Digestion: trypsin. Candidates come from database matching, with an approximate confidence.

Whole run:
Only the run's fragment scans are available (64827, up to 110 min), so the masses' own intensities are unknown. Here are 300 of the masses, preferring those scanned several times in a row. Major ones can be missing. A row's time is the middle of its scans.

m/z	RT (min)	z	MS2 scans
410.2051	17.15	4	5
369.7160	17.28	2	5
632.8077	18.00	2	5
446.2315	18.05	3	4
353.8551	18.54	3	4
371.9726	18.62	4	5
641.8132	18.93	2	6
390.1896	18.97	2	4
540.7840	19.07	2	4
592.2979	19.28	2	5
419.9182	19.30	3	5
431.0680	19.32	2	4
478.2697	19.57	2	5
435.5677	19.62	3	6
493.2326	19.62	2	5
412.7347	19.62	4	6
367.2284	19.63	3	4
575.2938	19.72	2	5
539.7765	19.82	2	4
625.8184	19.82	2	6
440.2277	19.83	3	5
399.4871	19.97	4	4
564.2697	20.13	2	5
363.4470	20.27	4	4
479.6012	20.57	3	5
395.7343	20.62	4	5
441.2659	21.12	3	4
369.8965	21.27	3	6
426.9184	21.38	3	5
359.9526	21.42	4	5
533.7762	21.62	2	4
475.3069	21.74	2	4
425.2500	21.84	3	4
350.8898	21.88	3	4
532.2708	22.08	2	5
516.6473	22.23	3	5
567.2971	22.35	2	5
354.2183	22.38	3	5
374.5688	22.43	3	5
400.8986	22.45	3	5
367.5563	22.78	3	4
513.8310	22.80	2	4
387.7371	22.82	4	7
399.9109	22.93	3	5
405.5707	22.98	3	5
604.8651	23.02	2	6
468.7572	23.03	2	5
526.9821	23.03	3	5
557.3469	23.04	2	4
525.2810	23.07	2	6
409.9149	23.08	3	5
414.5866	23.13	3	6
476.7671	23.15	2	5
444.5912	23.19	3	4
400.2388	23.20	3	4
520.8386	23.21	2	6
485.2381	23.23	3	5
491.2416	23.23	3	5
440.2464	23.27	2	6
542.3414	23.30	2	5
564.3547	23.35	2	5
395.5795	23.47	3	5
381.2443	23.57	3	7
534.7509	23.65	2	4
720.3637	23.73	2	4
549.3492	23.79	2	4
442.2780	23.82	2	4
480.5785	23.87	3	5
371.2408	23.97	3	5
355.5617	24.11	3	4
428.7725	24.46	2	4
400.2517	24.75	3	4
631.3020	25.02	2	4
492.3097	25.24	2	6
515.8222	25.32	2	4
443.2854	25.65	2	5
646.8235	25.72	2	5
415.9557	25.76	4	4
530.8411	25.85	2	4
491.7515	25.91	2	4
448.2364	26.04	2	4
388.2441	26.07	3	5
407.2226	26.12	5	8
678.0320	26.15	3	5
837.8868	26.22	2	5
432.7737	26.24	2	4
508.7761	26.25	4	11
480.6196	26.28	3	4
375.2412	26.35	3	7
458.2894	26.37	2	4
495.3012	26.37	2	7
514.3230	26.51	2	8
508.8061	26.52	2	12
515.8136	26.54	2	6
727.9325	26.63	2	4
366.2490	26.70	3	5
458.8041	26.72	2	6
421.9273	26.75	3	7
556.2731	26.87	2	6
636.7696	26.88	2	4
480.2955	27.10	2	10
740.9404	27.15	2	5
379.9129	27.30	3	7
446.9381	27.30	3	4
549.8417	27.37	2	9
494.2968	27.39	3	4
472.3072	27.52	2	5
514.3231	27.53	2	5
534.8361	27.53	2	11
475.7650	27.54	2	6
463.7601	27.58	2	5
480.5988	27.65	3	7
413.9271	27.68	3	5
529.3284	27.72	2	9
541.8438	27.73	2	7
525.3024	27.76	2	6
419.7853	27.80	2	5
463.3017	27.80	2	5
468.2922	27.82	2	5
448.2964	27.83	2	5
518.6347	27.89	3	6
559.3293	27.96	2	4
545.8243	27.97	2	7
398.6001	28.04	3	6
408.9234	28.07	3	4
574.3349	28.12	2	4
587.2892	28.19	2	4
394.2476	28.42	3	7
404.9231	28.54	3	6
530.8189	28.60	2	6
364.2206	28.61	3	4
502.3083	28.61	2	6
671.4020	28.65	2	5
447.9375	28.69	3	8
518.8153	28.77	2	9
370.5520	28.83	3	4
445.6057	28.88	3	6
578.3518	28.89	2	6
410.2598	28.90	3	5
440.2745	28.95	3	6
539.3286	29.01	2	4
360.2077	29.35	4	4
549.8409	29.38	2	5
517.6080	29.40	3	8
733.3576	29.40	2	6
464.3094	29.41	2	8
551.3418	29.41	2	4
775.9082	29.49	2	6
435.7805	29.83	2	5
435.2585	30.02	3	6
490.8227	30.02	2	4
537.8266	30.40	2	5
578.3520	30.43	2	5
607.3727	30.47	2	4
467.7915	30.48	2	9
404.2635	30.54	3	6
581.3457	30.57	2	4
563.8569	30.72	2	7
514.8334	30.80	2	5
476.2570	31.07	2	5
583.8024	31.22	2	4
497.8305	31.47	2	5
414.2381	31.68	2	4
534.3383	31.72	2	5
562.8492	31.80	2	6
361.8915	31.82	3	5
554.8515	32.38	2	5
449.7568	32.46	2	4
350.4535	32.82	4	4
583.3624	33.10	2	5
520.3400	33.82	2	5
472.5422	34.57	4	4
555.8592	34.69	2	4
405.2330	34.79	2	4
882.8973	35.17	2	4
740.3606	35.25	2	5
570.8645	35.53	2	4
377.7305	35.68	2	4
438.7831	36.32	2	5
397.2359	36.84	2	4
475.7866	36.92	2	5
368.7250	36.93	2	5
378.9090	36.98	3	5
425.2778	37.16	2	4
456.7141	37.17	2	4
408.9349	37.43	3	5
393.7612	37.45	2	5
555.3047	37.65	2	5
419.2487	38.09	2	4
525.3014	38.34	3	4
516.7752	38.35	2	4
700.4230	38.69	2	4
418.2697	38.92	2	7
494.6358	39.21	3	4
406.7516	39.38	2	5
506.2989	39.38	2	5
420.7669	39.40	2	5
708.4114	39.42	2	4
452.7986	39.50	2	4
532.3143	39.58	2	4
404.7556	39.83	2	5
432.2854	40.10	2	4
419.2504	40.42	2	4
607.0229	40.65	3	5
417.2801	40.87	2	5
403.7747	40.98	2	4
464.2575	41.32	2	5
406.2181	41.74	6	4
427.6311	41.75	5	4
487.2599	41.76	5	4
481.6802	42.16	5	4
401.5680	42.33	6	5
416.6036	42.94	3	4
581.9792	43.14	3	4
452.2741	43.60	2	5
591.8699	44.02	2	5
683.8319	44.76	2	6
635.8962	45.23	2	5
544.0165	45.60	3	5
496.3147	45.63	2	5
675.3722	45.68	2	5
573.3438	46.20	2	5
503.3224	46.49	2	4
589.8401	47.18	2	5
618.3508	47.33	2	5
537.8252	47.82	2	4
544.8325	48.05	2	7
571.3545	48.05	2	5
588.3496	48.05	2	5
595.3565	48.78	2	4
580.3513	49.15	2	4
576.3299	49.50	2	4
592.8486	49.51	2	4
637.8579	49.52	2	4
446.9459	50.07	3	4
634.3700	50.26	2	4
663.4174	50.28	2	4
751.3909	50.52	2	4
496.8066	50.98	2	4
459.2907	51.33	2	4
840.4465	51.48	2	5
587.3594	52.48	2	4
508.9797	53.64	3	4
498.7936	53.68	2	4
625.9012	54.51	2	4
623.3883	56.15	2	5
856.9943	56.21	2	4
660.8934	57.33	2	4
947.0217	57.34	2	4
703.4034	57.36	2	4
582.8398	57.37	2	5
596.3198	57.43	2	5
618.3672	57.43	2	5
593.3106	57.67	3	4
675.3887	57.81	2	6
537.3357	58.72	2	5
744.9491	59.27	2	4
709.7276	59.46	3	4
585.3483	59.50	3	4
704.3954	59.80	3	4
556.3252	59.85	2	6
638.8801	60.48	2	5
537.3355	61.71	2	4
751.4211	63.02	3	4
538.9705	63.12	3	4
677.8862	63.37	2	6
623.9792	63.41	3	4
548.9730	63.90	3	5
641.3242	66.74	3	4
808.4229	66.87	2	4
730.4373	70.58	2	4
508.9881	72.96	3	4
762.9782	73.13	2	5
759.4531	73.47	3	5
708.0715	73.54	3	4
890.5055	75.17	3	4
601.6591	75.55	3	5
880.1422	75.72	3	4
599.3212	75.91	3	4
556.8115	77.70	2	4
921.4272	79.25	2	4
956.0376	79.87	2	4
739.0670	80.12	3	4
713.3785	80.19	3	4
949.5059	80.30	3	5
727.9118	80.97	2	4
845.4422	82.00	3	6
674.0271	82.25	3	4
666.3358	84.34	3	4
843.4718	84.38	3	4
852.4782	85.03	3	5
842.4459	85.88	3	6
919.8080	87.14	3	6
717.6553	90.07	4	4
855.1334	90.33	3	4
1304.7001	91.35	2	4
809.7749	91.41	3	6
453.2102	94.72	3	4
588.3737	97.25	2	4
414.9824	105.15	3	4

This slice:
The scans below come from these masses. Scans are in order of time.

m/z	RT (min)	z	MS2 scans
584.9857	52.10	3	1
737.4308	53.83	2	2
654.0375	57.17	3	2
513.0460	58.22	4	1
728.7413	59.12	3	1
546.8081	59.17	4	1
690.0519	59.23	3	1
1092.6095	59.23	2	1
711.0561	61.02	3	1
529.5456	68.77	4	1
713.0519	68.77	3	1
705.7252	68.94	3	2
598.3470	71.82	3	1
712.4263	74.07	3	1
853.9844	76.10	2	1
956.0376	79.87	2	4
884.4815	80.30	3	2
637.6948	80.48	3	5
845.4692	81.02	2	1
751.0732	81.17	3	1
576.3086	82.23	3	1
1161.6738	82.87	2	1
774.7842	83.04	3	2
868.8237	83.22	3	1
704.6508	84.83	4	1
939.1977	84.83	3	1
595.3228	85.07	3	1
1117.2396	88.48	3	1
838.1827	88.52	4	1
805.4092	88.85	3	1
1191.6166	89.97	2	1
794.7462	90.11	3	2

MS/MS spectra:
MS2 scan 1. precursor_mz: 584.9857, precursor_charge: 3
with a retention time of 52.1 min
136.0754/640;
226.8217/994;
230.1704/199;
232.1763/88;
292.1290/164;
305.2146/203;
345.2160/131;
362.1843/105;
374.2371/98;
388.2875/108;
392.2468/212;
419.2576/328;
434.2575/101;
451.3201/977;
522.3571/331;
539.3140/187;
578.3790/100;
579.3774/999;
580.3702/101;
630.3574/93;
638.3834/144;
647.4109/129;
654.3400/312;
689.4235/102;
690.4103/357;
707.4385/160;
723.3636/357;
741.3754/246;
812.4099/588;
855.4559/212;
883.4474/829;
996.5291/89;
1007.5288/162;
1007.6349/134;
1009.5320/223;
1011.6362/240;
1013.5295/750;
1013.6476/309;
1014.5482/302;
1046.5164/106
Fragment annotation: y1 +K(tmtpro) (451.3201), y2 +A (522.3571), y3 +G (579.3774), y4 +Q (707.4385), b1 +(tmtpro)-S (392.2468), b2 +F (539.3140), b3 +N(deam) (654.3400), b4 +S (741.3754), b5 +A (812.4099), b6 +A (883.4474), b7 +Y (1046.5164), y4-H2O (689.4235), y4-NH3 (690.4103), b4-H2O (723.3636), a6 (855.4559), int YQ (292.1290), immonium Y (136.0754), cleaved tag (305.2146)
Best match: (tmtpro)-SFN(deam)SAAYQGAK(tmtpro), firm, 99%

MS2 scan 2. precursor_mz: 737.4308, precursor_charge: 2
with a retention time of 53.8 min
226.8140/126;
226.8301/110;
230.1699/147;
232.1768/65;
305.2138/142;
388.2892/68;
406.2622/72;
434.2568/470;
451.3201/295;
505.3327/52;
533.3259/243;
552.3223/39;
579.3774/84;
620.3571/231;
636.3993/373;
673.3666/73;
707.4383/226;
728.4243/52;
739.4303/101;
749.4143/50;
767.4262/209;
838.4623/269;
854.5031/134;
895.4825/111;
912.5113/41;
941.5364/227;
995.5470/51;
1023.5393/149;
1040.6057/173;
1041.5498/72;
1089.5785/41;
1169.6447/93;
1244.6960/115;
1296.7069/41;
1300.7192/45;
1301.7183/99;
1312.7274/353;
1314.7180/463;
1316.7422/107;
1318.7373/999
Fragment annotation: y1 +K(tmtpro) (451.3201), y2 +Q (579.3774), y3 +G (636.3993), y4 +A (707.4383), y5 +F (854.5031), y6 +S (941.5364), y7 +V (1040.6057), b1 +(tmtpro)-E (434.2568), b2 +V (533.3259), b3 +S (620.3571), b4 +F (767.4262), b5 +A (838.4623), b6 +G (895.4825), b7 +Q (1023.5393), b4-H2O (749.4143), a1 (406.2622), a2 (505.3327), a4 (739.4303), a7 (995.5470), precursor-H2O^2+ (728.4243), cleaved tag (305.2138)
Best match: (tmtpro)-EVSFAGQK(tmtpro), firm, 99%

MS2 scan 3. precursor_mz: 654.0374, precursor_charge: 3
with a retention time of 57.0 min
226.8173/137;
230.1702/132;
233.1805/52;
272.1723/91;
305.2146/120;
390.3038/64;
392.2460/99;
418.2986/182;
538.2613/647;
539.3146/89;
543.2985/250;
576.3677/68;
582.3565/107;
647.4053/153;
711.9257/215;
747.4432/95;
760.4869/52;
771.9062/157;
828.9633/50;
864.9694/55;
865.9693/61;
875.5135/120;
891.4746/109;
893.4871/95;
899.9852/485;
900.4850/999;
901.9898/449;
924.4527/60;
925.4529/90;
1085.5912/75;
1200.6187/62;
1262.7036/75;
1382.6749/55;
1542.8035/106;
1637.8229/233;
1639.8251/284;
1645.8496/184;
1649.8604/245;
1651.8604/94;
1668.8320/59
Fragment annotation: y4 (538.2613), y6 +K(tmtpro)D (1085.5912), y6^2+ (543.2985), y7 +D (1200.6187), y11 (1542.8035), y11^2+ (771.9062), b1 +(tmtpro)-I (418.2986), b3 +GT (576.3677), b4 +A (647.4053), b5 +I (760.4869), b6 +D (875.5135), b8^2+ +K(tmtpro)D (711.9257), b9^2+ +A (747.4432), a1 (390.3038), cleaved tag (305.2146)
Best match: (tmtpro)-IGTAIDK(tmtpro)DAYER, firm, 99%

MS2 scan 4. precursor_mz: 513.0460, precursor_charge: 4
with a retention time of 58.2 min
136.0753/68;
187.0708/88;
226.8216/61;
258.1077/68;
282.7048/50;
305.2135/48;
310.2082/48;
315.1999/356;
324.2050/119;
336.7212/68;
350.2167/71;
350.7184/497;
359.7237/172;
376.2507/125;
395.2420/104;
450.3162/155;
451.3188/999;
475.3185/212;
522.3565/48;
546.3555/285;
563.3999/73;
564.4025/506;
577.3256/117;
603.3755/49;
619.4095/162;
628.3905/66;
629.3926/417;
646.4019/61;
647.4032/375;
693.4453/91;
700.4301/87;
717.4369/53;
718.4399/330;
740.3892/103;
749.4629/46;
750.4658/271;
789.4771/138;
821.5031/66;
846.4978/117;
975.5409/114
Fragment annotation: y1 +K(tmtpro) (451.3188), y2 +A (522.3565), y3 +P (619.4095), y3^2+ (310.2082), y6^3+ +HTL (324.2050), b4 (577.3256), b5 +Y (740.3892), immonium Y (136.0753), cleaved tag (305.2135)
Best match: (tmtpro)-GASGYLPEHTLPAK(tmtpro), good, 90%
Probable second peptide in the scan: (tmtpro)-AVATAAGELK(tmtpro) (3+, m/z 513.65): b2 (475.3185), b3 (546.3555), y2 (564.4025), b4 (647.4032), y3 (693.4453), b5 (718.4399), y4 (750.4658), b6 (789.4771), y5 (821.5031), b7 (846.4978), b8 (975.5409)

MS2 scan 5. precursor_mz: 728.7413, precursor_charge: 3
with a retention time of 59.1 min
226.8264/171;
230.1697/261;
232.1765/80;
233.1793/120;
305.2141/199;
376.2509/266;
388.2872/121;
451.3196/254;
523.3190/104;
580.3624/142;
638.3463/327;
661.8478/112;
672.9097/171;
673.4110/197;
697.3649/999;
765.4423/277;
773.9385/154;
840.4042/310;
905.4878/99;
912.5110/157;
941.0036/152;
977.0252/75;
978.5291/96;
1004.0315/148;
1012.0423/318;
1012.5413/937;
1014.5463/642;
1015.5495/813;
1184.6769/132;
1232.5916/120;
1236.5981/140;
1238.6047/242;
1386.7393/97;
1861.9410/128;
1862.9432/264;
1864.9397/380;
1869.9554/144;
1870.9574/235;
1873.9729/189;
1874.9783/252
Fragment annotation: y1 +K(tmtpro) (451.3196), y2 +E (580.3624), y4 +GQ (765.4423), y5 +F (912.5110), y6^2+ +K(tmtpro) (672.9097), y8^2+ +SD (773.9385), b1 +(tmtpro)-A (376.2509), b2 +F (523.3190), b3 +D (638.3463), b5 +SD (840.4042), cleaved tag (305.2141), y6^2+ isotope (673.4110)
Best match: (tmtpro)-AFDSDK(tmtpro)FGQEK(tmtpro), firm, 99%

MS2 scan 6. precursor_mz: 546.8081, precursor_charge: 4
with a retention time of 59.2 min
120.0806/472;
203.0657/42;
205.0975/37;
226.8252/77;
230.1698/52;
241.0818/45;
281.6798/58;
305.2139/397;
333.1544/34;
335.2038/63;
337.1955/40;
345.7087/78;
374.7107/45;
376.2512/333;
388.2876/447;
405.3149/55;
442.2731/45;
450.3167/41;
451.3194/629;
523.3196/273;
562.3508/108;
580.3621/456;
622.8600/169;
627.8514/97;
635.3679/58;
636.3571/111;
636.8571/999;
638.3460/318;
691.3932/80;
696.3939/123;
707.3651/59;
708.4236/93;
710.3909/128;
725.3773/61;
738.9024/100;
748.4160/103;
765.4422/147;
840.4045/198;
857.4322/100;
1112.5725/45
Same neutral mass as scan 5, at another charge and at about the same time. The peaks in common include that scan's b1, b2, b3, b5, y1, y2 and y4.
Fragment annotation: y1 +K(tmtpro) (451.3194), y2 +E (580.3621), y3 +Q (708.4236), y4 +G (765.4422), b1 +(tmtpro)-A (376.2512), b2 +F (523.3196), b3 +D (638.3460), b4 +S (725.3773), b5 +D (840.4045), b6^2+ +K(tmtpro) (636.8571), b7^2+ +F (710.3909), b8^2+ +G (738.9024), y2-H2O (562.3508), y2-H2O^2+ (281.6798), y3-NH3 (691.3932), y3-H2O^2+ (345.7087), y4-NH3 (748.4160), y4-NH3^2+ (374.7107), b4-H2O (707.3651), b6-H2O^2+ (627.8514), int DS (203.0657), int FG (205.0975), int FGQ (333.1544), int SDK(tmtpro) (635.3679), immonium F (120.0806), cleaved tag (305.2139)
Best match: (tmtpro)-AFDSDK(tmtpro)FGQEK(tmtpro), firm, 99%

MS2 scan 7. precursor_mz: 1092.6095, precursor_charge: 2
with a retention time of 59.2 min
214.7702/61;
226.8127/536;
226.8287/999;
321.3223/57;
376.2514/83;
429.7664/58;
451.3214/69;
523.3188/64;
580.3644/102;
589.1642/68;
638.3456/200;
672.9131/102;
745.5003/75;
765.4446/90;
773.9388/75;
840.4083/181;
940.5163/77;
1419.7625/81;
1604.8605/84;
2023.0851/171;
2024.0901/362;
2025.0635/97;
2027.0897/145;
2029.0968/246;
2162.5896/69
The same neutral mass as scan 6, at another charge and at about the same time. Shared peaks include scan 6's b1, b2, b3, b5, y1, y2 and y4.
Fragment annotation: y1 +K(tmtpro) (451.3214), y2 +E (580.3644), y4 +GQ (765.4446), y6^2+ +K(tmtpro)F (672.9131), y8^2+ +SD (773.9388), b1 +(tmtpro)-A (376.2514), b2 +F (523.3188), b3 +D (638.3456), b5 +SD (840.4083), b9 (1604.8605)
Best match: (tmtpro)-AFDSDK(tmtpro)FGQEK(tmtpro), firm, 99%

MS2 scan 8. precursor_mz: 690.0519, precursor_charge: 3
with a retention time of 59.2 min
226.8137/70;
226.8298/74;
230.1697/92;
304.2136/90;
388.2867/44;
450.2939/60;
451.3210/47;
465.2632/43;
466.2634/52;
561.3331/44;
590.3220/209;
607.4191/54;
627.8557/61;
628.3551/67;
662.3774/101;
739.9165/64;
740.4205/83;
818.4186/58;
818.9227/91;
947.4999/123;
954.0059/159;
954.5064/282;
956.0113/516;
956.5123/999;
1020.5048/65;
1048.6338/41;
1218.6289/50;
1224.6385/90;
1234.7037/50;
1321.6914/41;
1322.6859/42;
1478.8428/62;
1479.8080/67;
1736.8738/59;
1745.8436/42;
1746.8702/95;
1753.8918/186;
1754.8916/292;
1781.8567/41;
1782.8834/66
Fragment annotation: y1 +K(tmtpro) (451.3210), y2 +R (607.4191), y2^2+ (304.2136), y6 (1048.6338), y8 +GE (1234.7037), y10 +PF (1478.8428), y10^2+ (739.9165), b3 +(tmtpro)-GNN (590.3220), b7 (1020.5048), b9 +VV (1218.6289), y10^2+ isotope (740.4205)
Best match: (tmtpro)-GNNPFGEVVQDRK(tmtpro), firm, 99%

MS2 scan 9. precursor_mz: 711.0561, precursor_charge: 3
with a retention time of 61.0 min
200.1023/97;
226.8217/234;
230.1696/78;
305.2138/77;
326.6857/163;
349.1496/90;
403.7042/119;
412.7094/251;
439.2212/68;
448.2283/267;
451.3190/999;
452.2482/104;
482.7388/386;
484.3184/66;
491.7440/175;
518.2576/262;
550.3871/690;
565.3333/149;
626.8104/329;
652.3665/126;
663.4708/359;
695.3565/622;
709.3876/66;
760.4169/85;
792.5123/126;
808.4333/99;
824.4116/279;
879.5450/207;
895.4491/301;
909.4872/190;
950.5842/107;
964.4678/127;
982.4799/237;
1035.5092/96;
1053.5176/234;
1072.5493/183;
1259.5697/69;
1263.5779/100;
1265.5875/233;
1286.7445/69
Fragment annotation: y1 +K(tmtpro) (451.3190), y2 +V (550.3871), y3 +L (663.4708), y4 +E (792.5123), y5 +S (879.5450), y6 +A (950.5842), b1 +(tmtpro)-M(ox) (452.2482), b2 +L (565.3333), b3 +S (652.3665), b4 +G (709.3876), b5 +D (824.4116), b6 +A (895.4491), b7 +S (982.4799), b8 +A (1053.5176), b5-CH4SO (760.4169), b7-H2O (964.4678), b8-H2O (1035.5092), int AQ (200.1023), cleaved tag (305.2138)
Best match: (tmtpro)-M(ox)LSGDASAQASELVK(tmtpro), firm, 99%

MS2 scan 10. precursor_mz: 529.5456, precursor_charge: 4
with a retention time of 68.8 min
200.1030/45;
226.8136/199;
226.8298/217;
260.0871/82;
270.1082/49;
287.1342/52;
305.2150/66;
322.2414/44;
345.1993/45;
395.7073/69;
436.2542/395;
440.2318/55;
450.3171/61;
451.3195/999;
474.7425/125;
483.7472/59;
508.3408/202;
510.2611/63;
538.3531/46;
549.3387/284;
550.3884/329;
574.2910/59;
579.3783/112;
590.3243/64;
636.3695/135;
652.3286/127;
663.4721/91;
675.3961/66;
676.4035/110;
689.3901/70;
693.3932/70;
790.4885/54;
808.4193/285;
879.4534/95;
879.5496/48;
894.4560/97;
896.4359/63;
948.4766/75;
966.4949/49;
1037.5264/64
Compared with scan 9, this peptide measures about 15.99 Da lighter. The peaks in common include that scan's y1, y2, y3 and y5. Moved by the same mass: that scan's b1 to 436.2542, b2 to 549.3387, b3 to 636.3695, b4 to 693.3932, b5 to 808.4193.
Fragment annotation: y1 +K(tmtpro) (451.3195), y2 +V (550.3884), y3 +L (663.4721), y5 +SE (879.5496), b1 +(tmtpro)-M (436.2542), b2 +L (549.3387), b3 +S (636.3695), b4 +G (693.3932), b5 +D (808.4193), b6 +A (879.4534), b7 +S (966.4949), b8 +A (1037.5264), b7-H2O (948.4766), int AQ (200.1030), int SGD (260.0871), int SAQ (287.1342), cleaved tag (305.2150)
Best match: (tmtpro)-MLSGDASAQASELVK(tmtpro), firm, 99%

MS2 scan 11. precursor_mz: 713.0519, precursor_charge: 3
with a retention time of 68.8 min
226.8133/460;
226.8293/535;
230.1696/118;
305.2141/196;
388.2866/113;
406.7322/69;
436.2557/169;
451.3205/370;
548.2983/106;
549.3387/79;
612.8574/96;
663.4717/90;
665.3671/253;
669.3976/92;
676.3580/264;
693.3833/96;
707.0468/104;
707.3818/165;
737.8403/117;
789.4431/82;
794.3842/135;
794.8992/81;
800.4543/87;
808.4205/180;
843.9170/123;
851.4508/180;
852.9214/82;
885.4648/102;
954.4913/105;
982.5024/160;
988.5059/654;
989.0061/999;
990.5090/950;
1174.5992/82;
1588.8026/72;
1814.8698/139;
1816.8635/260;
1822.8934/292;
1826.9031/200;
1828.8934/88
Fragment annotation: y1 +K(tmtpro) (451.3205), y3 +LV (663.4717), y10^2+ (665.3671), y13 +SGD (1588.8026), y13^2+ (794.8992), y14^2+ +L (851.4508), b1 +(tmtpro)-M (436.2557), b2 +L (549.3387), b4 +SG (693.3833), b5 +D (808.4205), precursor-H2O^3+ (707.0468), precursor-NH3^3+ (707.3818), cleaved tag (305.2141)
Best match: (tmtpro)-MLSGDASAQASELVK(tmtpro), carrying a sodium ion in place of a proton (+21.982 Da) at an undetermined site, tentative, 40%

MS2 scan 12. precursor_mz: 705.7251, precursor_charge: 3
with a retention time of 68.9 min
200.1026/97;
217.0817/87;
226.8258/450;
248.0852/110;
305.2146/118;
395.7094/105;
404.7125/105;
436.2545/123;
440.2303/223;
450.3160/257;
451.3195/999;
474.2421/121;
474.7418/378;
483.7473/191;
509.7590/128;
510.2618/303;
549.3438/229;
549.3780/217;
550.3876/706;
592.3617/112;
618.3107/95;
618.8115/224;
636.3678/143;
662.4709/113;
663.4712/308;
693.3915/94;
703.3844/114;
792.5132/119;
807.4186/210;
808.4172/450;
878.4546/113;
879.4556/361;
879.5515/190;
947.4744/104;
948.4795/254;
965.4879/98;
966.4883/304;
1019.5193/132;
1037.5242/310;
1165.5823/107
Same neutral mass as scan 10, at another charge and at about the same time. The peaks in common include scan 10's b5, b6, b7, b8, y1, y2, y3 and y5.
Fragment annotation: y1 +K(tmtpro) (451.3195), y2 +V (550.3876), y3 +L (663.4712), y4 +E (792.5132), y5 +S (879.5515), b1 +(tmtpro)-M (436.2545), b2 +L (549.3438), b3 +S (636.3678), b4 +G (693.3915), b5 +D (808.4172), b6 +A (879.4556), b7 +S (966.4883), b8 +A (1037.5242), b9 +Q (1165.5823), y11-NH3^2+ (703.3844), b7-H2O (948.4795), b8-H2O (1019.5193), int AQ (200.1026), int SE (217.0817), cleaved tag (305.2146)
Best match: (tmtpro)-MLSGDASAQASELVK(tmtpro), firm, 99%

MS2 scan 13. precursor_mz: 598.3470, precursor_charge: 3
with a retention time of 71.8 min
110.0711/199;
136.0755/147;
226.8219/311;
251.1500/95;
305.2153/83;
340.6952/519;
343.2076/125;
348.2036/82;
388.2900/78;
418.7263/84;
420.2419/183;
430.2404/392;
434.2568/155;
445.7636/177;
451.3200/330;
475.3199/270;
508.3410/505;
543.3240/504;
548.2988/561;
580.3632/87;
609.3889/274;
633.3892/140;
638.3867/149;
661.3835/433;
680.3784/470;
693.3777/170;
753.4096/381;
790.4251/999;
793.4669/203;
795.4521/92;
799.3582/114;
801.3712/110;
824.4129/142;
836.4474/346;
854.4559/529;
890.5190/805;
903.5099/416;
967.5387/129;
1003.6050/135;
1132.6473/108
Fragment annotation: y3 +PAR (343.2076), y4 +S (430.2404), y5 +L (543.3240), y6 +H (680.3784), y6^2+ (340.6952), y7 +L (793.4669), y8 +P (890.5190), y8^2+ (445.7636), y9 +L (1003.6050), y10 +E (1132.6473), b1 +(tmtpro)-E (434.2568), b2 +N (548.2988), b3 +I (661.3835), b4 +E (790.4251), b5 +L (903.5099), a3 (633.3892), int LH (251.1500), int PLH (348.2036), immonium H (110.0711), cleaved tag (305.2153)
Best match: (tmtpro)-ENIELPLHLSPAR, firm, 99%

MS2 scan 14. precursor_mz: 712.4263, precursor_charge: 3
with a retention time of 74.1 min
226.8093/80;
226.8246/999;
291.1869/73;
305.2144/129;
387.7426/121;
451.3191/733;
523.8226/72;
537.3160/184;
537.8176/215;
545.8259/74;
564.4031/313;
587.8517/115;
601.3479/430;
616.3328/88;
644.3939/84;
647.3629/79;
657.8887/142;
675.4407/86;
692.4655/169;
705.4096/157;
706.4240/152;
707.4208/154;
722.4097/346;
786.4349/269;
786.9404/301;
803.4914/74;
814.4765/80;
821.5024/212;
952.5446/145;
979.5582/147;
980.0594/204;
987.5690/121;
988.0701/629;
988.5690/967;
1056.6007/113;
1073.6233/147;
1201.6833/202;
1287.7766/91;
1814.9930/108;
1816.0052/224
Fragment annotation: y1 +K(tmtpro) (451.3191), y2 +L (564.4031), y3 +Q (692.4655), y4 +E (821.5024), b4^2+ (387.7426), b7 +GLE (1073.6233), b7^2+ (537.3160), b8 +Q (1201.6833), b8^2+ (601.3479), b9^2+ +I (657.8887), b10^2+ +E (722.4097), b11^2+ +Q (786.4349), y3-NH3 (675.4407), y4-H2O (803.4914), b5-NH3 (814.4765), b7-NH3 (1056.6007), precursor-H2O^3+ (706.4240), cleaved tag (305.2144), b7^2+ isotope (537.8176), b11^2+ isotope (786.9404)
Best match: (tmtpro)-ARLEGLEQIEQLK(tmtpro), firm, 99%

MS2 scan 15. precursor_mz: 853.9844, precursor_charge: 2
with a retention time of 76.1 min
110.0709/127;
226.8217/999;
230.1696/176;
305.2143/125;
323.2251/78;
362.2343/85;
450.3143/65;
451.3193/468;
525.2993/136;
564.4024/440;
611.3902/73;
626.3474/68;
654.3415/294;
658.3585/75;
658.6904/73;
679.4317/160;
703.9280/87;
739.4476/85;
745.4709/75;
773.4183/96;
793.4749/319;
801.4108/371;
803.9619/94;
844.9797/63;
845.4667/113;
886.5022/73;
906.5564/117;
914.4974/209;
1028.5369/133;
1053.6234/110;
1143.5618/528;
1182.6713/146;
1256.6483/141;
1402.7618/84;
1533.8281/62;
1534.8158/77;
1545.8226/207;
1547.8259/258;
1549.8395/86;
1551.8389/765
Fragment annotation: y1 +K(tmtpro) (451.3193), y2 +I (564.4024), y3 +D (679.4317), y4 +N (793.4749), y5 +I (906.5564), y6 +F (1053.6234), y7 +E (1182.6713), b1 +(tmtpro)-G (362.2343), b2 +Y (525.2993), b3 +E (654.3415), b4 +F (801.4108), b5 +I (914.4974), b6 +N (1028.5369), b7 +D (1143.5618), b8 +I (1256.6483), a3 (626.3474), a4 (773.4183), a5 (886.5022), precursor-H2O^2+ (844.9797), precursor-NH3^2+ (845.4667), cleaved tag (305.2143)
Best match: (tmtpro)-GYEFINDIK(tmtpro), firm, 99%

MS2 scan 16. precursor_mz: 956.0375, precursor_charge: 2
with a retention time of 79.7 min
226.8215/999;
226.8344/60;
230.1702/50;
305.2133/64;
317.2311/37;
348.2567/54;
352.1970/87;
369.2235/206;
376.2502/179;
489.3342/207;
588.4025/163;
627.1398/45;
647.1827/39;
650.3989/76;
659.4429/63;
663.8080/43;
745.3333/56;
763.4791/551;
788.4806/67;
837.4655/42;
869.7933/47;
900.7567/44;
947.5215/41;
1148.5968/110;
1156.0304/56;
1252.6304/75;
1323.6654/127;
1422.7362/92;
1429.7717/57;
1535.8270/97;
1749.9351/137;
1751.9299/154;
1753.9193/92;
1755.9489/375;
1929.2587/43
Fragment annotation: y3 +PPR (369.2235), y6 +PAI (650.3989), y7 +L (763.4791), y11 (1252.6304), y12 +A (1323.6654), y13 +V (1422.7362), y14 +L (1535.8270), b1 +(tmtpro)-A (376.2502), b2 +L (489.3342), b3 +V (588.4025), b4 +A (659.4429), b5 +E (788.4806), b8 +NMD (1148.5968), b11 +LPA (1429.7717), y3-NH3 (352.1970), a1 (348.2567), precursor-NH3^2+ (947.5215), cleaved tag (305.2133)
Best match: (tmtpro)-ALVAENMDLPAIPPR, firm, 99%

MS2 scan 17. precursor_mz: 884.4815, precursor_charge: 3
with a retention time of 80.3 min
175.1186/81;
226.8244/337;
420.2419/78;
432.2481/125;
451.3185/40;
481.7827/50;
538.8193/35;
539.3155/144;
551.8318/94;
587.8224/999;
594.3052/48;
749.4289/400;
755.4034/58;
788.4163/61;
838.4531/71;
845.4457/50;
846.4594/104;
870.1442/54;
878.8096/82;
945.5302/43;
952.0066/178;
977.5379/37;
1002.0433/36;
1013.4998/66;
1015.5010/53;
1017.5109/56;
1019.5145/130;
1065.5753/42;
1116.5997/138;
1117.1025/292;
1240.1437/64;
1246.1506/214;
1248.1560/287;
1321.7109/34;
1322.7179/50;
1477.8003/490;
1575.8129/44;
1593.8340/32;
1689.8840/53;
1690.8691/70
Fragment annotation: y1 +R (175.1186), y6 (749.4289), y8 +ID (977.5379), y12 (1321.7109), y14 +GV (1477.8003), y16 +PN(deam) (1689.8840), y16^2+ (845.4457), y21^2+ (1116.5997), b1 +(tmtpro)-D (420.2419), b3 +SS (594.3052), b5^2+ +LR (432.2481), b6^2+ +V (481.7827), b8^2+ +PN(deam) (587.8224), b13 (1575.8129), b13^2+ (788.4163), b16^2+ +VID (952.0066), b18^2+ +VQ (1065.5753), b5-NH3 (846.4594), b6-NH3 (945.5302), precursor-NH3^3+ (878.8096), y21^2+ isotope (1117.1025), y12 isotope (1322.7179)
Best match: (tmtpro)-DSSLRVPN(deam)GVSGTVIDVQVFTR, firm, 99%

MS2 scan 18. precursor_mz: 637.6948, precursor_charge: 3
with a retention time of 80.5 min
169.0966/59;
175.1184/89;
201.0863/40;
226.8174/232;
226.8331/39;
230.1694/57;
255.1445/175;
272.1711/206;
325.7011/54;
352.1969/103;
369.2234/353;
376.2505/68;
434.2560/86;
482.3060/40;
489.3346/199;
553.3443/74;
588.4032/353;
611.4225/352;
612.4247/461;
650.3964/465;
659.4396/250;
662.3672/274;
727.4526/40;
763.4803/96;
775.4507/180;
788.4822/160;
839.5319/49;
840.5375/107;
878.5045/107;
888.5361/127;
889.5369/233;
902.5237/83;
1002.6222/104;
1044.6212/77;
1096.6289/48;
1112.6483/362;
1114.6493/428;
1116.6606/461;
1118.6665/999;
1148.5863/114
The same neutral mass as scan 16, at another charge. The peaks in common include that scan's b2, b3, b4, b5, b8, y3, y6 and y7.
Fragment annotation: y1 +R (175.1184), y2 +P (272.1711), y3 +P (369.2234), y4 +I (482.3060), y5 +A (553.3443), y6 +P (650.3964), y6^2+ (325.7011), y7 +L (763.4803), y8 +D (878.5045), b1 +(tmtpro)-A (376.2505), b2 +L (489.3346), b3 +V (588.4032), b4 +A (659.4396), b5 +E (788.4822), b6 +N (902.5237), b8 +MD (1148.5863), y2-NH3 (255.1445), y3-NH3 (352.1969)
Best match: (tmtpro)-ALVAENMDLPAIPPR, firm, 99%
Probable second peptide in the scan: (tmtpro)-ELDLIIPR (2+, m/z 636.90): y5 (611.4225), b3 (662.3672), b4 (775.4507), y7 (839.5319), b5 (888.5361)

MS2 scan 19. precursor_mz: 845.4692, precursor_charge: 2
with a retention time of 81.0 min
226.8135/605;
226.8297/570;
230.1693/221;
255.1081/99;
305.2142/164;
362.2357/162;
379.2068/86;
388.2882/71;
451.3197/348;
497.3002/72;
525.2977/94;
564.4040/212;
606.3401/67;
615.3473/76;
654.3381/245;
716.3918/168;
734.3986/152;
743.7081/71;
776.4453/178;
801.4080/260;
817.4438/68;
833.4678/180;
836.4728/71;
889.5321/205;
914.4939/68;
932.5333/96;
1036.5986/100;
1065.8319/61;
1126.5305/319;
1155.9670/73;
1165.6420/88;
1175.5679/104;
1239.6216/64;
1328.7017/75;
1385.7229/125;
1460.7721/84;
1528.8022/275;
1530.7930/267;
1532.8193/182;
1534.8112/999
Against scan 15, this peptide measures about 17.03 Da lighter. Shared peaks include that scan's b1, b2, b3, b4, b5, y1 and y2. Moved by the same mass: that scan's b7 to 1126.5305, b8 to 1239.6216, y4 to 776.4453, y5 to 889.5321, y6 to 1036.5986.
Fragment annotation: y1 +K(tmtpro) (451.3197), y2 +I (564.4040), y4 +N(-nh3)D (776.4453), y5 +I (889.5321), y6 +F (1036.5986), y7 +E (1165.6420), y8 +Y (1328.7017), b1 +(tmtpro)-G (362.2357), b2 +Y (525.2977), b3 +E (654.3381), b4 +F (801.4080), b5 +I (914.4939), b7 +N(-nh3)D (1126.5305), b8 +I (1239.6216), a2 (497.3002), precursor-H2O^2+ (836.4728), cleaved tag (305.2142)
Best match: (tmtpro)-GYEFIN(-nh3)DIK(tmtpro), fair, 75%

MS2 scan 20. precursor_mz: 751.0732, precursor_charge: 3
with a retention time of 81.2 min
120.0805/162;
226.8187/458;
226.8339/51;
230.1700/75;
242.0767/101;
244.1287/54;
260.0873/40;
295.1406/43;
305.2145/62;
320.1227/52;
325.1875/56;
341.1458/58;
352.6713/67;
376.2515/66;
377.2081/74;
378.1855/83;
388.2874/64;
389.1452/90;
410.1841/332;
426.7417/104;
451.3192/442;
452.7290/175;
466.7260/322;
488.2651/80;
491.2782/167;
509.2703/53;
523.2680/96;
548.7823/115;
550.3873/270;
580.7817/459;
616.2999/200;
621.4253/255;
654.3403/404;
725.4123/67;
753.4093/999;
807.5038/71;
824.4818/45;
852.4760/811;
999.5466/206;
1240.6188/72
Fragment annotation: y1 +K(tmtpro) (451.3192), y2 +V (550.3873), y3 +A (621.4253), y4 +W (807.5038), b3^2+ +(tmtpro)-M(ox)HD (352.6713), b4^2+ +D (410.1841), b5^2+ +L (466.7260), b6^2+ +I (523.2680), b7^2+ +D (580.7817), b8^2+ +A (616.2999), cleaved tag (305.2145)
Best match: (tmtpro)-M(ox)HDDLIDAVNWAVK(tmtpro), firm, 99%

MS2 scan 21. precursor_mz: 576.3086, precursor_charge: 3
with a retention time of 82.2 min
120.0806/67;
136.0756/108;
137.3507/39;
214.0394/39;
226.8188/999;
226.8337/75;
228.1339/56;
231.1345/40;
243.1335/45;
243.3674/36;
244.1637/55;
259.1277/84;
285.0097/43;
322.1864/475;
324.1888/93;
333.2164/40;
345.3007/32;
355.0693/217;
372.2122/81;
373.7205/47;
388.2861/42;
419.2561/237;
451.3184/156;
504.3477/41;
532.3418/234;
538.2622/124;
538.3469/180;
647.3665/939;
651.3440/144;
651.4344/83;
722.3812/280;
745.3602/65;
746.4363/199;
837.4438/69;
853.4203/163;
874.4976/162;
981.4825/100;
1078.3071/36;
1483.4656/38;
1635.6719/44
Fragment annotation: y2 +FR (322.1864), y4 +TD (538.2622), y5 +L (651.3440), y6 +A (722.3812), y7 +M (853.4203), y8 +Q (981.4825), b1 +(tmtpro)-N (419.2561), b2 +I (532.3418), b3 +D (647.3665), b4 +V (746.4363), b5 +Q (874.4976), a2 (504.3477), int VQ (228.1339), immonium F (120.0806)
Best match: (tmtpro)-NIDVQMALTDFR, firm, 99%

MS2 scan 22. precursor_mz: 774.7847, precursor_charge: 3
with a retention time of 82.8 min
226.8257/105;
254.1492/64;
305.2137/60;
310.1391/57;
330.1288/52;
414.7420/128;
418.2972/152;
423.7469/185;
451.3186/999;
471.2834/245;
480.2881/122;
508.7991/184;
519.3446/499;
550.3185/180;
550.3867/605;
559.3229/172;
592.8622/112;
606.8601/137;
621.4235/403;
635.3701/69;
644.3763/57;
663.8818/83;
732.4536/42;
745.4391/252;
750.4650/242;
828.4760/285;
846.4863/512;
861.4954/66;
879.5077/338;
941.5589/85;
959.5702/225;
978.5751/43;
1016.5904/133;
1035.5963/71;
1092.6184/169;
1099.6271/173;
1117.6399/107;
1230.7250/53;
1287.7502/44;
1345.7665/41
Fragment annotation: y1 +K(tmtpro) (451.3186), y2 +V (550.3867), y3 +A (621.4235), y4 +E (750.4650), y5 +E (879.5077), y6 +V (978.5751), y7 +G (1035.5963), y8 +G (1092.6184), b1 +(tmtpro)-L (418.2972), b2 +T (519.3446), b4 +PE (745.4391), b5 +T (846.4863), b6 +I (959.5702), b7 +G (1016.5904), b8 +T (1117.6399), b9 +L (1230.7250), b10 +G (1287.7502), y4-H2O (732.4536), y5-H2O (861.4954), y11-H2O (1345.7665), b5-H2O (828.4760), b6-H2O (941.5589), b8-H2O (1099.6271), int EEA (330.1288), cleaved tag (305.2137)
Best match: (tmtpro)-LTPETIGTLGGVEEAVK(tmtpro), firm, 99%

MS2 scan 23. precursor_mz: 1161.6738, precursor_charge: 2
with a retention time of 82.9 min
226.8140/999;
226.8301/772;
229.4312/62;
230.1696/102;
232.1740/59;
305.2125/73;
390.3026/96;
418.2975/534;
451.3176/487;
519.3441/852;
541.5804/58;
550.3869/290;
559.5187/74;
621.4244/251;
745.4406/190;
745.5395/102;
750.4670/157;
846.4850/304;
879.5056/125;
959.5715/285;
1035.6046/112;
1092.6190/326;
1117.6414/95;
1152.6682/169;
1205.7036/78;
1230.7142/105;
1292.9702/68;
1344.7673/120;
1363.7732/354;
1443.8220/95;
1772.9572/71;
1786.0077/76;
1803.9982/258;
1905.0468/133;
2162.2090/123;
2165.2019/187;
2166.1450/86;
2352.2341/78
Same neutral mass as scan 22, at another charge and at about the same time. Shared peaks include scan 22's b9, y1, y2, y3, y4, y5, y7 and y8.
Fragment annotation: y1 +K(tmtpro) (451.3176), y2 +V (550.3869), y3 +A (621.4244), y4 +E (750.4670), y5 +E (879.5056), y7 +GV (1035.6046), y8 +G (1092.6190), y9 +L (1205.7036), y11 +GT (1363.7732), y15 (1803.9982), y16 +T (1905.0468), b1 +(tmtpro)-L (418.2975), b2 +T (519.3441), b4 +PE (745.4406), b5 +T (846.4850), b6 +I (959.5715), b8 +GT (1117.6414), b9 +L (1230.7142), b11 +GG (1344.7673), b12 +V (1443.8220), b15 +EEA (1772.9572), a1 (390.3026), precursor-H2O^2+ (1152.6682), cleaved tag (305.2125)
Best match: (tmtpro)-LTPETIGTLGGVEEAVK(tmtpro), firm, 99%

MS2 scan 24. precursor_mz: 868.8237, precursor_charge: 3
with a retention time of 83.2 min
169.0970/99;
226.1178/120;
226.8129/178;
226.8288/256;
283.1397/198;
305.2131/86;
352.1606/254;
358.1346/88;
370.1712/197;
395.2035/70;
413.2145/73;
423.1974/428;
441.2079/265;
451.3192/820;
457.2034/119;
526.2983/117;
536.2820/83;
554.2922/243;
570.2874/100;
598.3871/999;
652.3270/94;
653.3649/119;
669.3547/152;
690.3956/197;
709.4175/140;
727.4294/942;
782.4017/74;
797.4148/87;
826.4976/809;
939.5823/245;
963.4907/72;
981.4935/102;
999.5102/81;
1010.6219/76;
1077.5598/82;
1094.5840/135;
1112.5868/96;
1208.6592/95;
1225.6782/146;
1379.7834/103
Fragment annotation: y1 +K(tmtpro) (451.3192), y2 +F (598.3871), y3 +E (727.4294), y4 +V (826.4976), y5 +I (939.5823), y6 +A (1010.6219), y11 (1379.7834), y11^2+ (690.3956), b5 (570.2874), b6 +V (669.3547), b7 +Q (797.4148), b9 +TT (999.5102), b10 +L (1112.5868), b11 +I (1225.6782), y3-H2O (709.4175), b6-NH3 (652.3270), b9-H2O (981.4935), b10-H2O (1094.5840), b11-NH3 (1208.6592), int PA (169.0970), int PAG (226.1178), int PAGG (283.1397), int NEN (358.1346), int PAGGS (370.1712), int PAGGSA (441.2079), int VNEN (457.2034), cleaved tag (305.2131)
Best match: LVNENVQTTLIPAGGSAIVEFK(tmtpro), firm, 99%

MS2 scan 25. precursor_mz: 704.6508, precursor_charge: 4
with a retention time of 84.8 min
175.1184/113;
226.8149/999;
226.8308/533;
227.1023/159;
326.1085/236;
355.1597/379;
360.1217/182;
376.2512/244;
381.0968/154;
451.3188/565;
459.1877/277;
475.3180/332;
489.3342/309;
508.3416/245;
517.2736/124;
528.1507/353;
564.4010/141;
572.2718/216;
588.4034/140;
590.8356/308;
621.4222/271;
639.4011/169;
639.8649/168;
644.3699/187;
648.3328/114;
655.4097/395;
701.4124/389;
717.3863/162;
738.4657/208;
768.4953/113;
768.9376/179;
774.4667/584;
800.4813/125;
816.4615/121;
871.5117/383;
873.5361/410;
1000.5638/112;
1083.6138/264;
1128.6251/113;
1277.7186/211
Fragment annotation: y1 +R (175.1184), y4 +NID (517.2736), y6 +TV (717.3863), y7 +V (816.4615), y10 +PGI (1083.6138), y11^2+ +P (590.8356), y12 +P (1277.7186), b1 +(tmtpro)-A (376.2512), b2 +V (475.3180), b3 +L (588.4034), b5 +EG (774.4667), b6 +V (873.5361), int PEQ (355.1597)
Best match: (tmtpro)-AVLEGVPEQPLTPPPGIVTVNIDR, firm, 99%

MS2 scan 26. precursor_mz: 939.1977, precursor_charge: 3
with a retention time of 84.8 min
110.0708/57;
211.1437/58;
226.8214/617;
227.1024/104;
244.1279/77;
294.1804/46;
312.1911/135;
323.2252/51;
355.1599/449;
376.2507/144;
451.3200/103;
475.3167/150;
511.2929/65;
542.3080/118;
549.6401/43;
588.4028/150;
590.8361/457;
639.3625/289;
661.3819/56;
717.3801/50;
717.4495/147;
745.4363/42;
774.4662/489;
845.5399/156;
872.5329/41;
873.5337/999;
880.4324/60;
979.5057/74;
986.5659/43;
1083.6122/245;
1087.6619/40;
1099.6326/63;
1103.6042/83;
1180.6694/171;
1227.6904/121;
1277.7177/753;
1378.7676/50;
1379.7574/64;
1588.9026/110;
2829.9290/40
The same neutral mass as scan 25, at another charge and at about the same time. Recurring here: that scan's b2, b3, b5, b6, y6, y10, y11^2+ and y12.
Fragment annotation: y6 (717.3801), y9 +GIV (986.5659), y10 +P (1083.6122), y10^2+ (542.3080), y11 +P (1180.6694), y11^2+ (590.8361), y12 +P (1277.7177), y12^2+ (639.3625), y13 +T (1378.7676), y15 +PL (1588.9026), b1 +(tmtpro)-A (376.2507), b2 +V (475.3167), b3 +L (588.4028), b4 +E (717.4495), b5 +G (774.4662), b6 +V (873.5337), b8 +PE (1099.6326), b9 +Q (1227.6904), a6 (845.5399), int PL (211.1437), int PE (227.1024), int PLT-H2O (294.1804), int PLT (312.1911), int PEQ (355.1599)
Best match: (tmtpro)-AVLEGVPEQPLTPPPGIVTVNIDR, firm, 99%

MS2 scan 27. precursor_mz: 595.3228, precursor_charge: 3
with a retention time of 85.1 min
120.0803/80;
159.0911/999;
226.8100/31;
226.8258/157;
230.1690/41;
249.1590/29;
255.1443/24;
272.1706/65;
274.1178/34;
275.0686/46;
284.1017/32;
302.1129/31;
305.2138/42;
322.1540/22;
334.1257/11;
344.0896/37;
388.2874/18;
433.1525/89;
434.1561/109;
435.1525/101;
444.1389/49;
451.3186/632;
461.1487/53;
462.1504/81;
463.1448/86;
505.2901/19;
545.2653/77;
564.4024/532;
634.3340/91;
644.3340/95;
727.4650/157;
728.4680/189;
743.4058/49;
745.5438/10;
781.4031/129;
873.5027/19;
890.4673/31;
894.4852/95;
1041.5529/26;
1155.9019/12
Fragment annotation: y2 +PR (272.1706), y5 +GSE (545.2653), y6 +V (644.3340), y7 +V (743.4058), y8 +F (890.4673), b2 +(tmtpro)-AE (505.2901), b3 +E (634.3340), b4 +F (781.4031), b5 +L (894.4852), b6 +F (1041.5529), y2-NH3 (255.1443), immonium F (120.0803), cleaved tag (305.2138)
Best match: (tmtpro)-AEEFLFVVGSEPR, firm, 99%

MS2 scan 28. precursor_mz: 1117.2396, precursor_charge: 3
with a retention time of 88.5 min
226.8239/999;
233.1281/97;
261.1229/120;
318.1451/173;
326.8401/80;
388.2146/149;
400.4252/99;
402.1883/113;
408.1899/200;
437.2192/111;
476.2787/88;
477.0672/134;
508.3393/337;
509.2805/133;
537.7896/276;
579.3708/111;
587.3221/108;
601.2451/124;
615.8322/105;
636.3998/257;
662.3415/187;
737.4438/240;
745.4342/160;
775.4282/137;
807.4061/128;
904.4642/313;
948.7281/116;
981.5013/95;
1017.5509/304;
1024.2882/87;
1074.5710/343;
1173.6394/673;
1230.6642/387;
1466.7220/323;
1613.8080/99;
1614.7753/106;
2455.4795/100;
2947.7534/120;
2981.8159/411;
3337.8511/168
Fragment annotation: y2 +GK(tmtpro) (508.3393), y3 +A (579.3708), y4 +G (636.3998), y5 +T (737.4438), y7 +DE (981.5013), y12 (1466.7220), y13 +F (1613.8080), y13^2+ (807.4061), b2 +(tmtpro)-GN (476.2787), b4 +EG (662.3415), b5 +L (775.4282), b6 +E (904.4642), b7 +L (1017.5509), b8 +G (1074.5710), b9 +V (1173.6394), b10 +G (1230.6642), int PY-CO (233.1281), int PY (261.1229), int GPY (318.1451), int PYF (408.1899), int PTASED (601.2451)
Best match: (tmtpro)-GNEGLELGVGPYFVFPTASEDETGAGK(tmtpro), firm, 99%

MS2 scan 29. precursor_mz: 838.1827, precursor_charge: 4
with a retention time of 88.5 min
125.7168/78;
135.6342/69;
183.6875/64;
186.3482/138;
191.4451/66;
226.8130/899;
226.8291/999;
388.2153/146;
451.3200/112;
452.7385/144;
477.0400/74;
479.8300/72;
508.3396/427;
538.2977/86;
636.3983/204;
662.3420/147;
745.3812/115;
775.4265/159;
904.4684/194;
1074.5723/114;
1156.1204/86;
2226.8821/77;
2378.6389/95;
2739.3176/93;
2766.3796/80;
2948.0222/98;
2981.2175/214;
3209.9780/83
The same neutral mass as scan 28, at another charge and at about the same time. The peaks in common include scan 28's b4, b5, b6, b8, y2 and y4.
Fragment annotation: y1 +K(tmtpro) (451.3200), y2 +G (508.3396), y4 +GA (636.3983), b4 (662.3420), b5 +L (775.4265), b6 +E (904.4684), b8 +LG (1074.5723)
Best match: (tmtpro)-GNEGLELGVGPYFVFPTASEDETGAGK(tmtpro), good, 90%

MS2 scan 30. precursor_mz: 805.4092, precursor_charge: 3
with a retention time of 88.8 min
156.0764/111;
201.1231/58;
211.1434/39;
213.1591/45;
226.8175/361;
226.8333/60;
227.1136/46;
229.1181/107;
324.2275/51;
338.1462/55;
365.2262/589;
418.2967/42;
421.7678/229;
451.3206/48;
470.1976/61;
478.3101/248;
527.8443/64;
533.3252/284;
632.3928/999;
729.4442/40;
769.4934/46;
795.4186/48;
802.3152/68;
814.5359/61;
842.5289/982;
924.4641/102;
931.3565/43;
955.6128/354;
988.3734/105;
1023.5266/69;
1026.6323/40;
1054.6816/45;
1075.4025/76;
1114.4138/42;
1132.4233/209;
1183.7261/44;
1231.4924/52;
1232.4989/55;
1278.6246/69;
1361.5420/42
Fragment annotation: y1 +H (156.0764), y2 +A (227.1136), y4 +DQ (470.1976), y6 +NW(diox) (802.3152), y7 +E (931.3565), y8 +G (988.3734), y9 +S (1075.4025), y10 +G (1132.4233), y11 +V (1231.4924), b1 +(tmtpro)-L (418.2967), b2 +D (533.3252), b3 +V (632.3928), b4 +P (729.4442), b5 +L (842.5289), b6 +L (955.6128), b7 +V (1054.6816), b8 +E (1183.7261), y3-NH3 (338.1462), y10-H2O (1114.4138), a5 (814.5359), int VE-CO (201.1231), int PL (211.1434), int LV (213.1591), int VE (229.1181), int PLL (324.2275), y11 isotope (1232.4989)
Best match: (tmtpro)-LDVPLLVEVGSGENW(diox)DQAH, tentative, 45%; (tmtpro)-IDVPLLVEVGSGENW(diox)DQAH, tentative, 45%
Leucine and isoleucine cannot be told apart here.

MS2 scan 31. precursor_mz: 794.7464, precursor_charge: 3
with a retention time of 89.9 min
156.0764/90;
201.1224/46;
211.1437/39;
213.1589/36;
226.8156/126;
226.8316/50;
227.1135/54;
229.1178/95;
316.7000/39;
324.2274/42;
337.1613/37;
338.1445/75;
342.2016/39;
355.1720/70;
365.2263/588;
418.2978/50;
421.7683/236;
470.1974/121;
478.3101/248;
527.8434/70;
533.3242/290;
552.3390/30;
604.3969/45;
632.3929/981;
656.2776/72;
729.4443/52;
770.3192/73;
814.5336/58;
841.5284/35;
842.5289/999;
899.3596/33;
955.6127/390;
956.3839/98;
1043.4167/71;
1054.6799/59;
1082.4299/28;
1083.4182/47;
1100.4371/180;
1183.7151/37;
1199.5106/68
Fragment annotation: y1 +H (156.0764), y2 +A (227.1135), y3 +Q (355.1720), y4 +D (470.1974), y5 +W (656.2776), y6 +N (770.3192), y7 +E (899.3596), y8 +G (956.3839), y9 +S (1043.4167), y10 +G (1100.4371), y11 +V (1199.5106), b1 +(tmtpro)-L (418.2978), b2 +D (533.3242), b3 +V (632.3929), b4 +P (729.4443), b5 +L (842.5289), b6 +L (955.6127), b7 +V (1054.6799), b8 +E (1183.7151), y3-H2O (337.1613), y3-NH3 (338.1445), y10-H2O (1082.4299), y10-NH3 (1083.4182), a3 (604.3969), a5 (814.5336), int VE-CO (201.1224), int PL (211.1437), int LV (213.1589), int VE (229.1178), int PLL (324.2274), int LVE (342.2016), int PLLVE (552.3390)
Best match: (tmtpro)-LDVPLLVEVGSGENWDQAH, tentative, 50%; (tmtpro)-IDVPLLVEVGSGENWDQAH, tentative, 50%
Leucine and isoleucine cannot be told apart here.

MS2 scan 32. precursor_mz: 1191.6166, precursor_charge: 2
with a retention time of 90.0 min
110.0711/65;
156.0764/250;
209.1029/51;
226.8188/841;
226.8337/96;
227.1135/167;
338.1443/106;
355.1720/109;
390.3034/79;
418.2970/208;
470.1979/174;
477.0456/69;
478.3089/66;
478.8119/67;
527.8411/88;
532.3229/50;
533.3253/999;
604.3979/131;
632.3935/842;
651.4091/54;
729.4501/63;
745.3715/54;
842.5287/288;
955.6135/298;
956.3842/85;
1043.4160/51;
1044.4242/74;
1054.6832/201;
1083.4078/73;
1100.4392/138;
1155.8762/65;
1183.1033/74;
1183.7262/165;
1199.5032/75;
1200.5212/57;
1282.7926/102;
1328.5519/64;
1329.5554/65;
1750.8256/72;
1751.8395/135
Fragment annotation: y1 +H (156.0764), y2 +A (227.1135), y3 +Q (355.1720), y4 +D (470.1979), y8 (956.3842), y9 +S (1043.4160), y10 +G (1100.4392), y11 +V (1199.5032), y12 +E (1328.5519), y16 (1750.8256), b1 +(tmtpro)-L (418.2970), b2 +D (533.3253), b3 +V (632.3935), b4 +P (729.4501), b5 +L (842.5287), b6 +L (955.6135), b7 +V (1054.6832), b8 +E (1183.7262), b9 +V (1282.7926), y2-H2O (209.1029), y3-NH3 (338.1443), y10-NH3 (1083.4078), a1 (390.3034), a3 (604.3979), precursor-NH3^2+ (1183.1033), int PLLVEV (651.4091), immonium H (110.0711), y12 isotope (1329.5554), y16 isotope (1751.8395)
Best match: (tmtpro)-LDVPLLVEVGSGENWDQAH, tentative, 50%; (tmtpro)-IDVPLLVEVGSGENWDQAH, tentative, 50%
Leucine and isoleucine cannot be told apart here.

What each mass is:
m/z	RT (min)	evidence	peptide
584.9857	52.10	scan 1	(tmtpro)-SFN(deam)SAAYQGAK(tmtpro)
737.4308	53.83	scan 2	(tmtpro)-EVSFAGQK(tmtpro)
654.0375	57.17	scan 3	(tmtpro)-IGTAIDK(tmtpro)DAYER
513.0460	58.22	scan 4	(tmtpro)-GASGYLPEHTLPAK(tmtpro)
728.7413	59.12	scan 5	(tmtpro)-AFDSDK(tmtpro)FGQEK(tmtpro)
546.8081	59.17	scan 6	(tmtpro)-AFDSDK(tmtpro)FGQEK(tmtpro)
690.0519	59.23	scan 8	(tmtpro)-GNNPFGEVVQDRK(tmtpro)
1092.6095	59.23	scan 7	(tmtpro)-AFDSDK(tmtpro)FGQEK(tmtpro)
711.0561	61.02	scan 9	(tmtpro)-M(ox)LSGDASAQASELVK(tmtpro)
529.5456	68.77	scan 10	(tmtpro)-MLSGDASAQASELVK(tmtpro)
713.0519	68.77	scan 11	(tmtpro)-MLSGDASAQASELVK(tmtpro) + a sodium ion in place of a proton (+21.982 Da) (site open) (only a guess)
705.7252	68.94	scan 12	(tmtpro)-MLSGDASAQASELVK(tmtpro)
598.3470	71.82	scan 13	(tmtpro)-ENIELPLHLSPAR
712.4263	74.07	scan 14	(tmtpro)-ARLEGLEQIEQLK(tmtpro)
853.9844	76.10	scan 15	(tmtpro)-GYEFINDIK(tmtpro)
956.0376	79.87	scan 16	(tmtpro)-ALVAENMDLPAIPPR
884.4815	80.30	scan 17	(tmtpro)-DSSLRVPN(deam)GVSGTVIDVQVFTR
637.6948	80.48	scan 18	(tmtpro)-ALVAENMDLPAIPPR
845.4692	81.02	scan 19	(tmtpro)-GYEFIN(-nh3)DIK(tmtpro) (uncertain)
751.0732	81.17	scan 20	(tmtpro)-M(ox)HDDLIDAVNWAVK(tmtpro)
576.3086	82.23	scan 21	(tmtpro)-NIDVQMALTDFR
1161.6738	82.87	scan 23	(tmtpro)-LTPETIGTLGGVEEAVK(tmtpro)
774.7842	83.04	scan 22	(tmtpro)-LTPETIGTLGGVEEAVK(tmtpro)
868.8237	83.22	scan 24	LVNENVQTTLIPAGGSAIVEFK(tmtpro)
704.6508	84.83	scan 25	(tmtpro)-AVLEGVPEQPLTPPPGIVTVNIDR
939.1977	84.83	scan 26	(tmtpro)-AVLEGVPEQPLTPPPGIVTVNIDR
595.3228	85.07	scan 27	(tmtpro)-AEEFLFVVGSEPR
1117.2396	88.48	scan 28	(tmtpro)-GNEGLELGVGPYFVFPTASEDETGAGK(tmtpro)
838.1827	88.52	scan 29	(tmtpro)-GNEGLELGVGPYFVFPTASEDETGAGK(tmtpro)
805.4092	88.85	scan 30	(tmtpro)-LDVPLLVEVGSGENW(diox)DQAH (I or L uncertain)
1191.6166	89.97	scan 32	(tmtpro)-LDVPLLVEVGSGENWDQAH (I or L uncertain)
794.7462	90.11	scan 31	(tmtpro)-LDVPLLVEVGSGENWDQAH (I or L uncertain)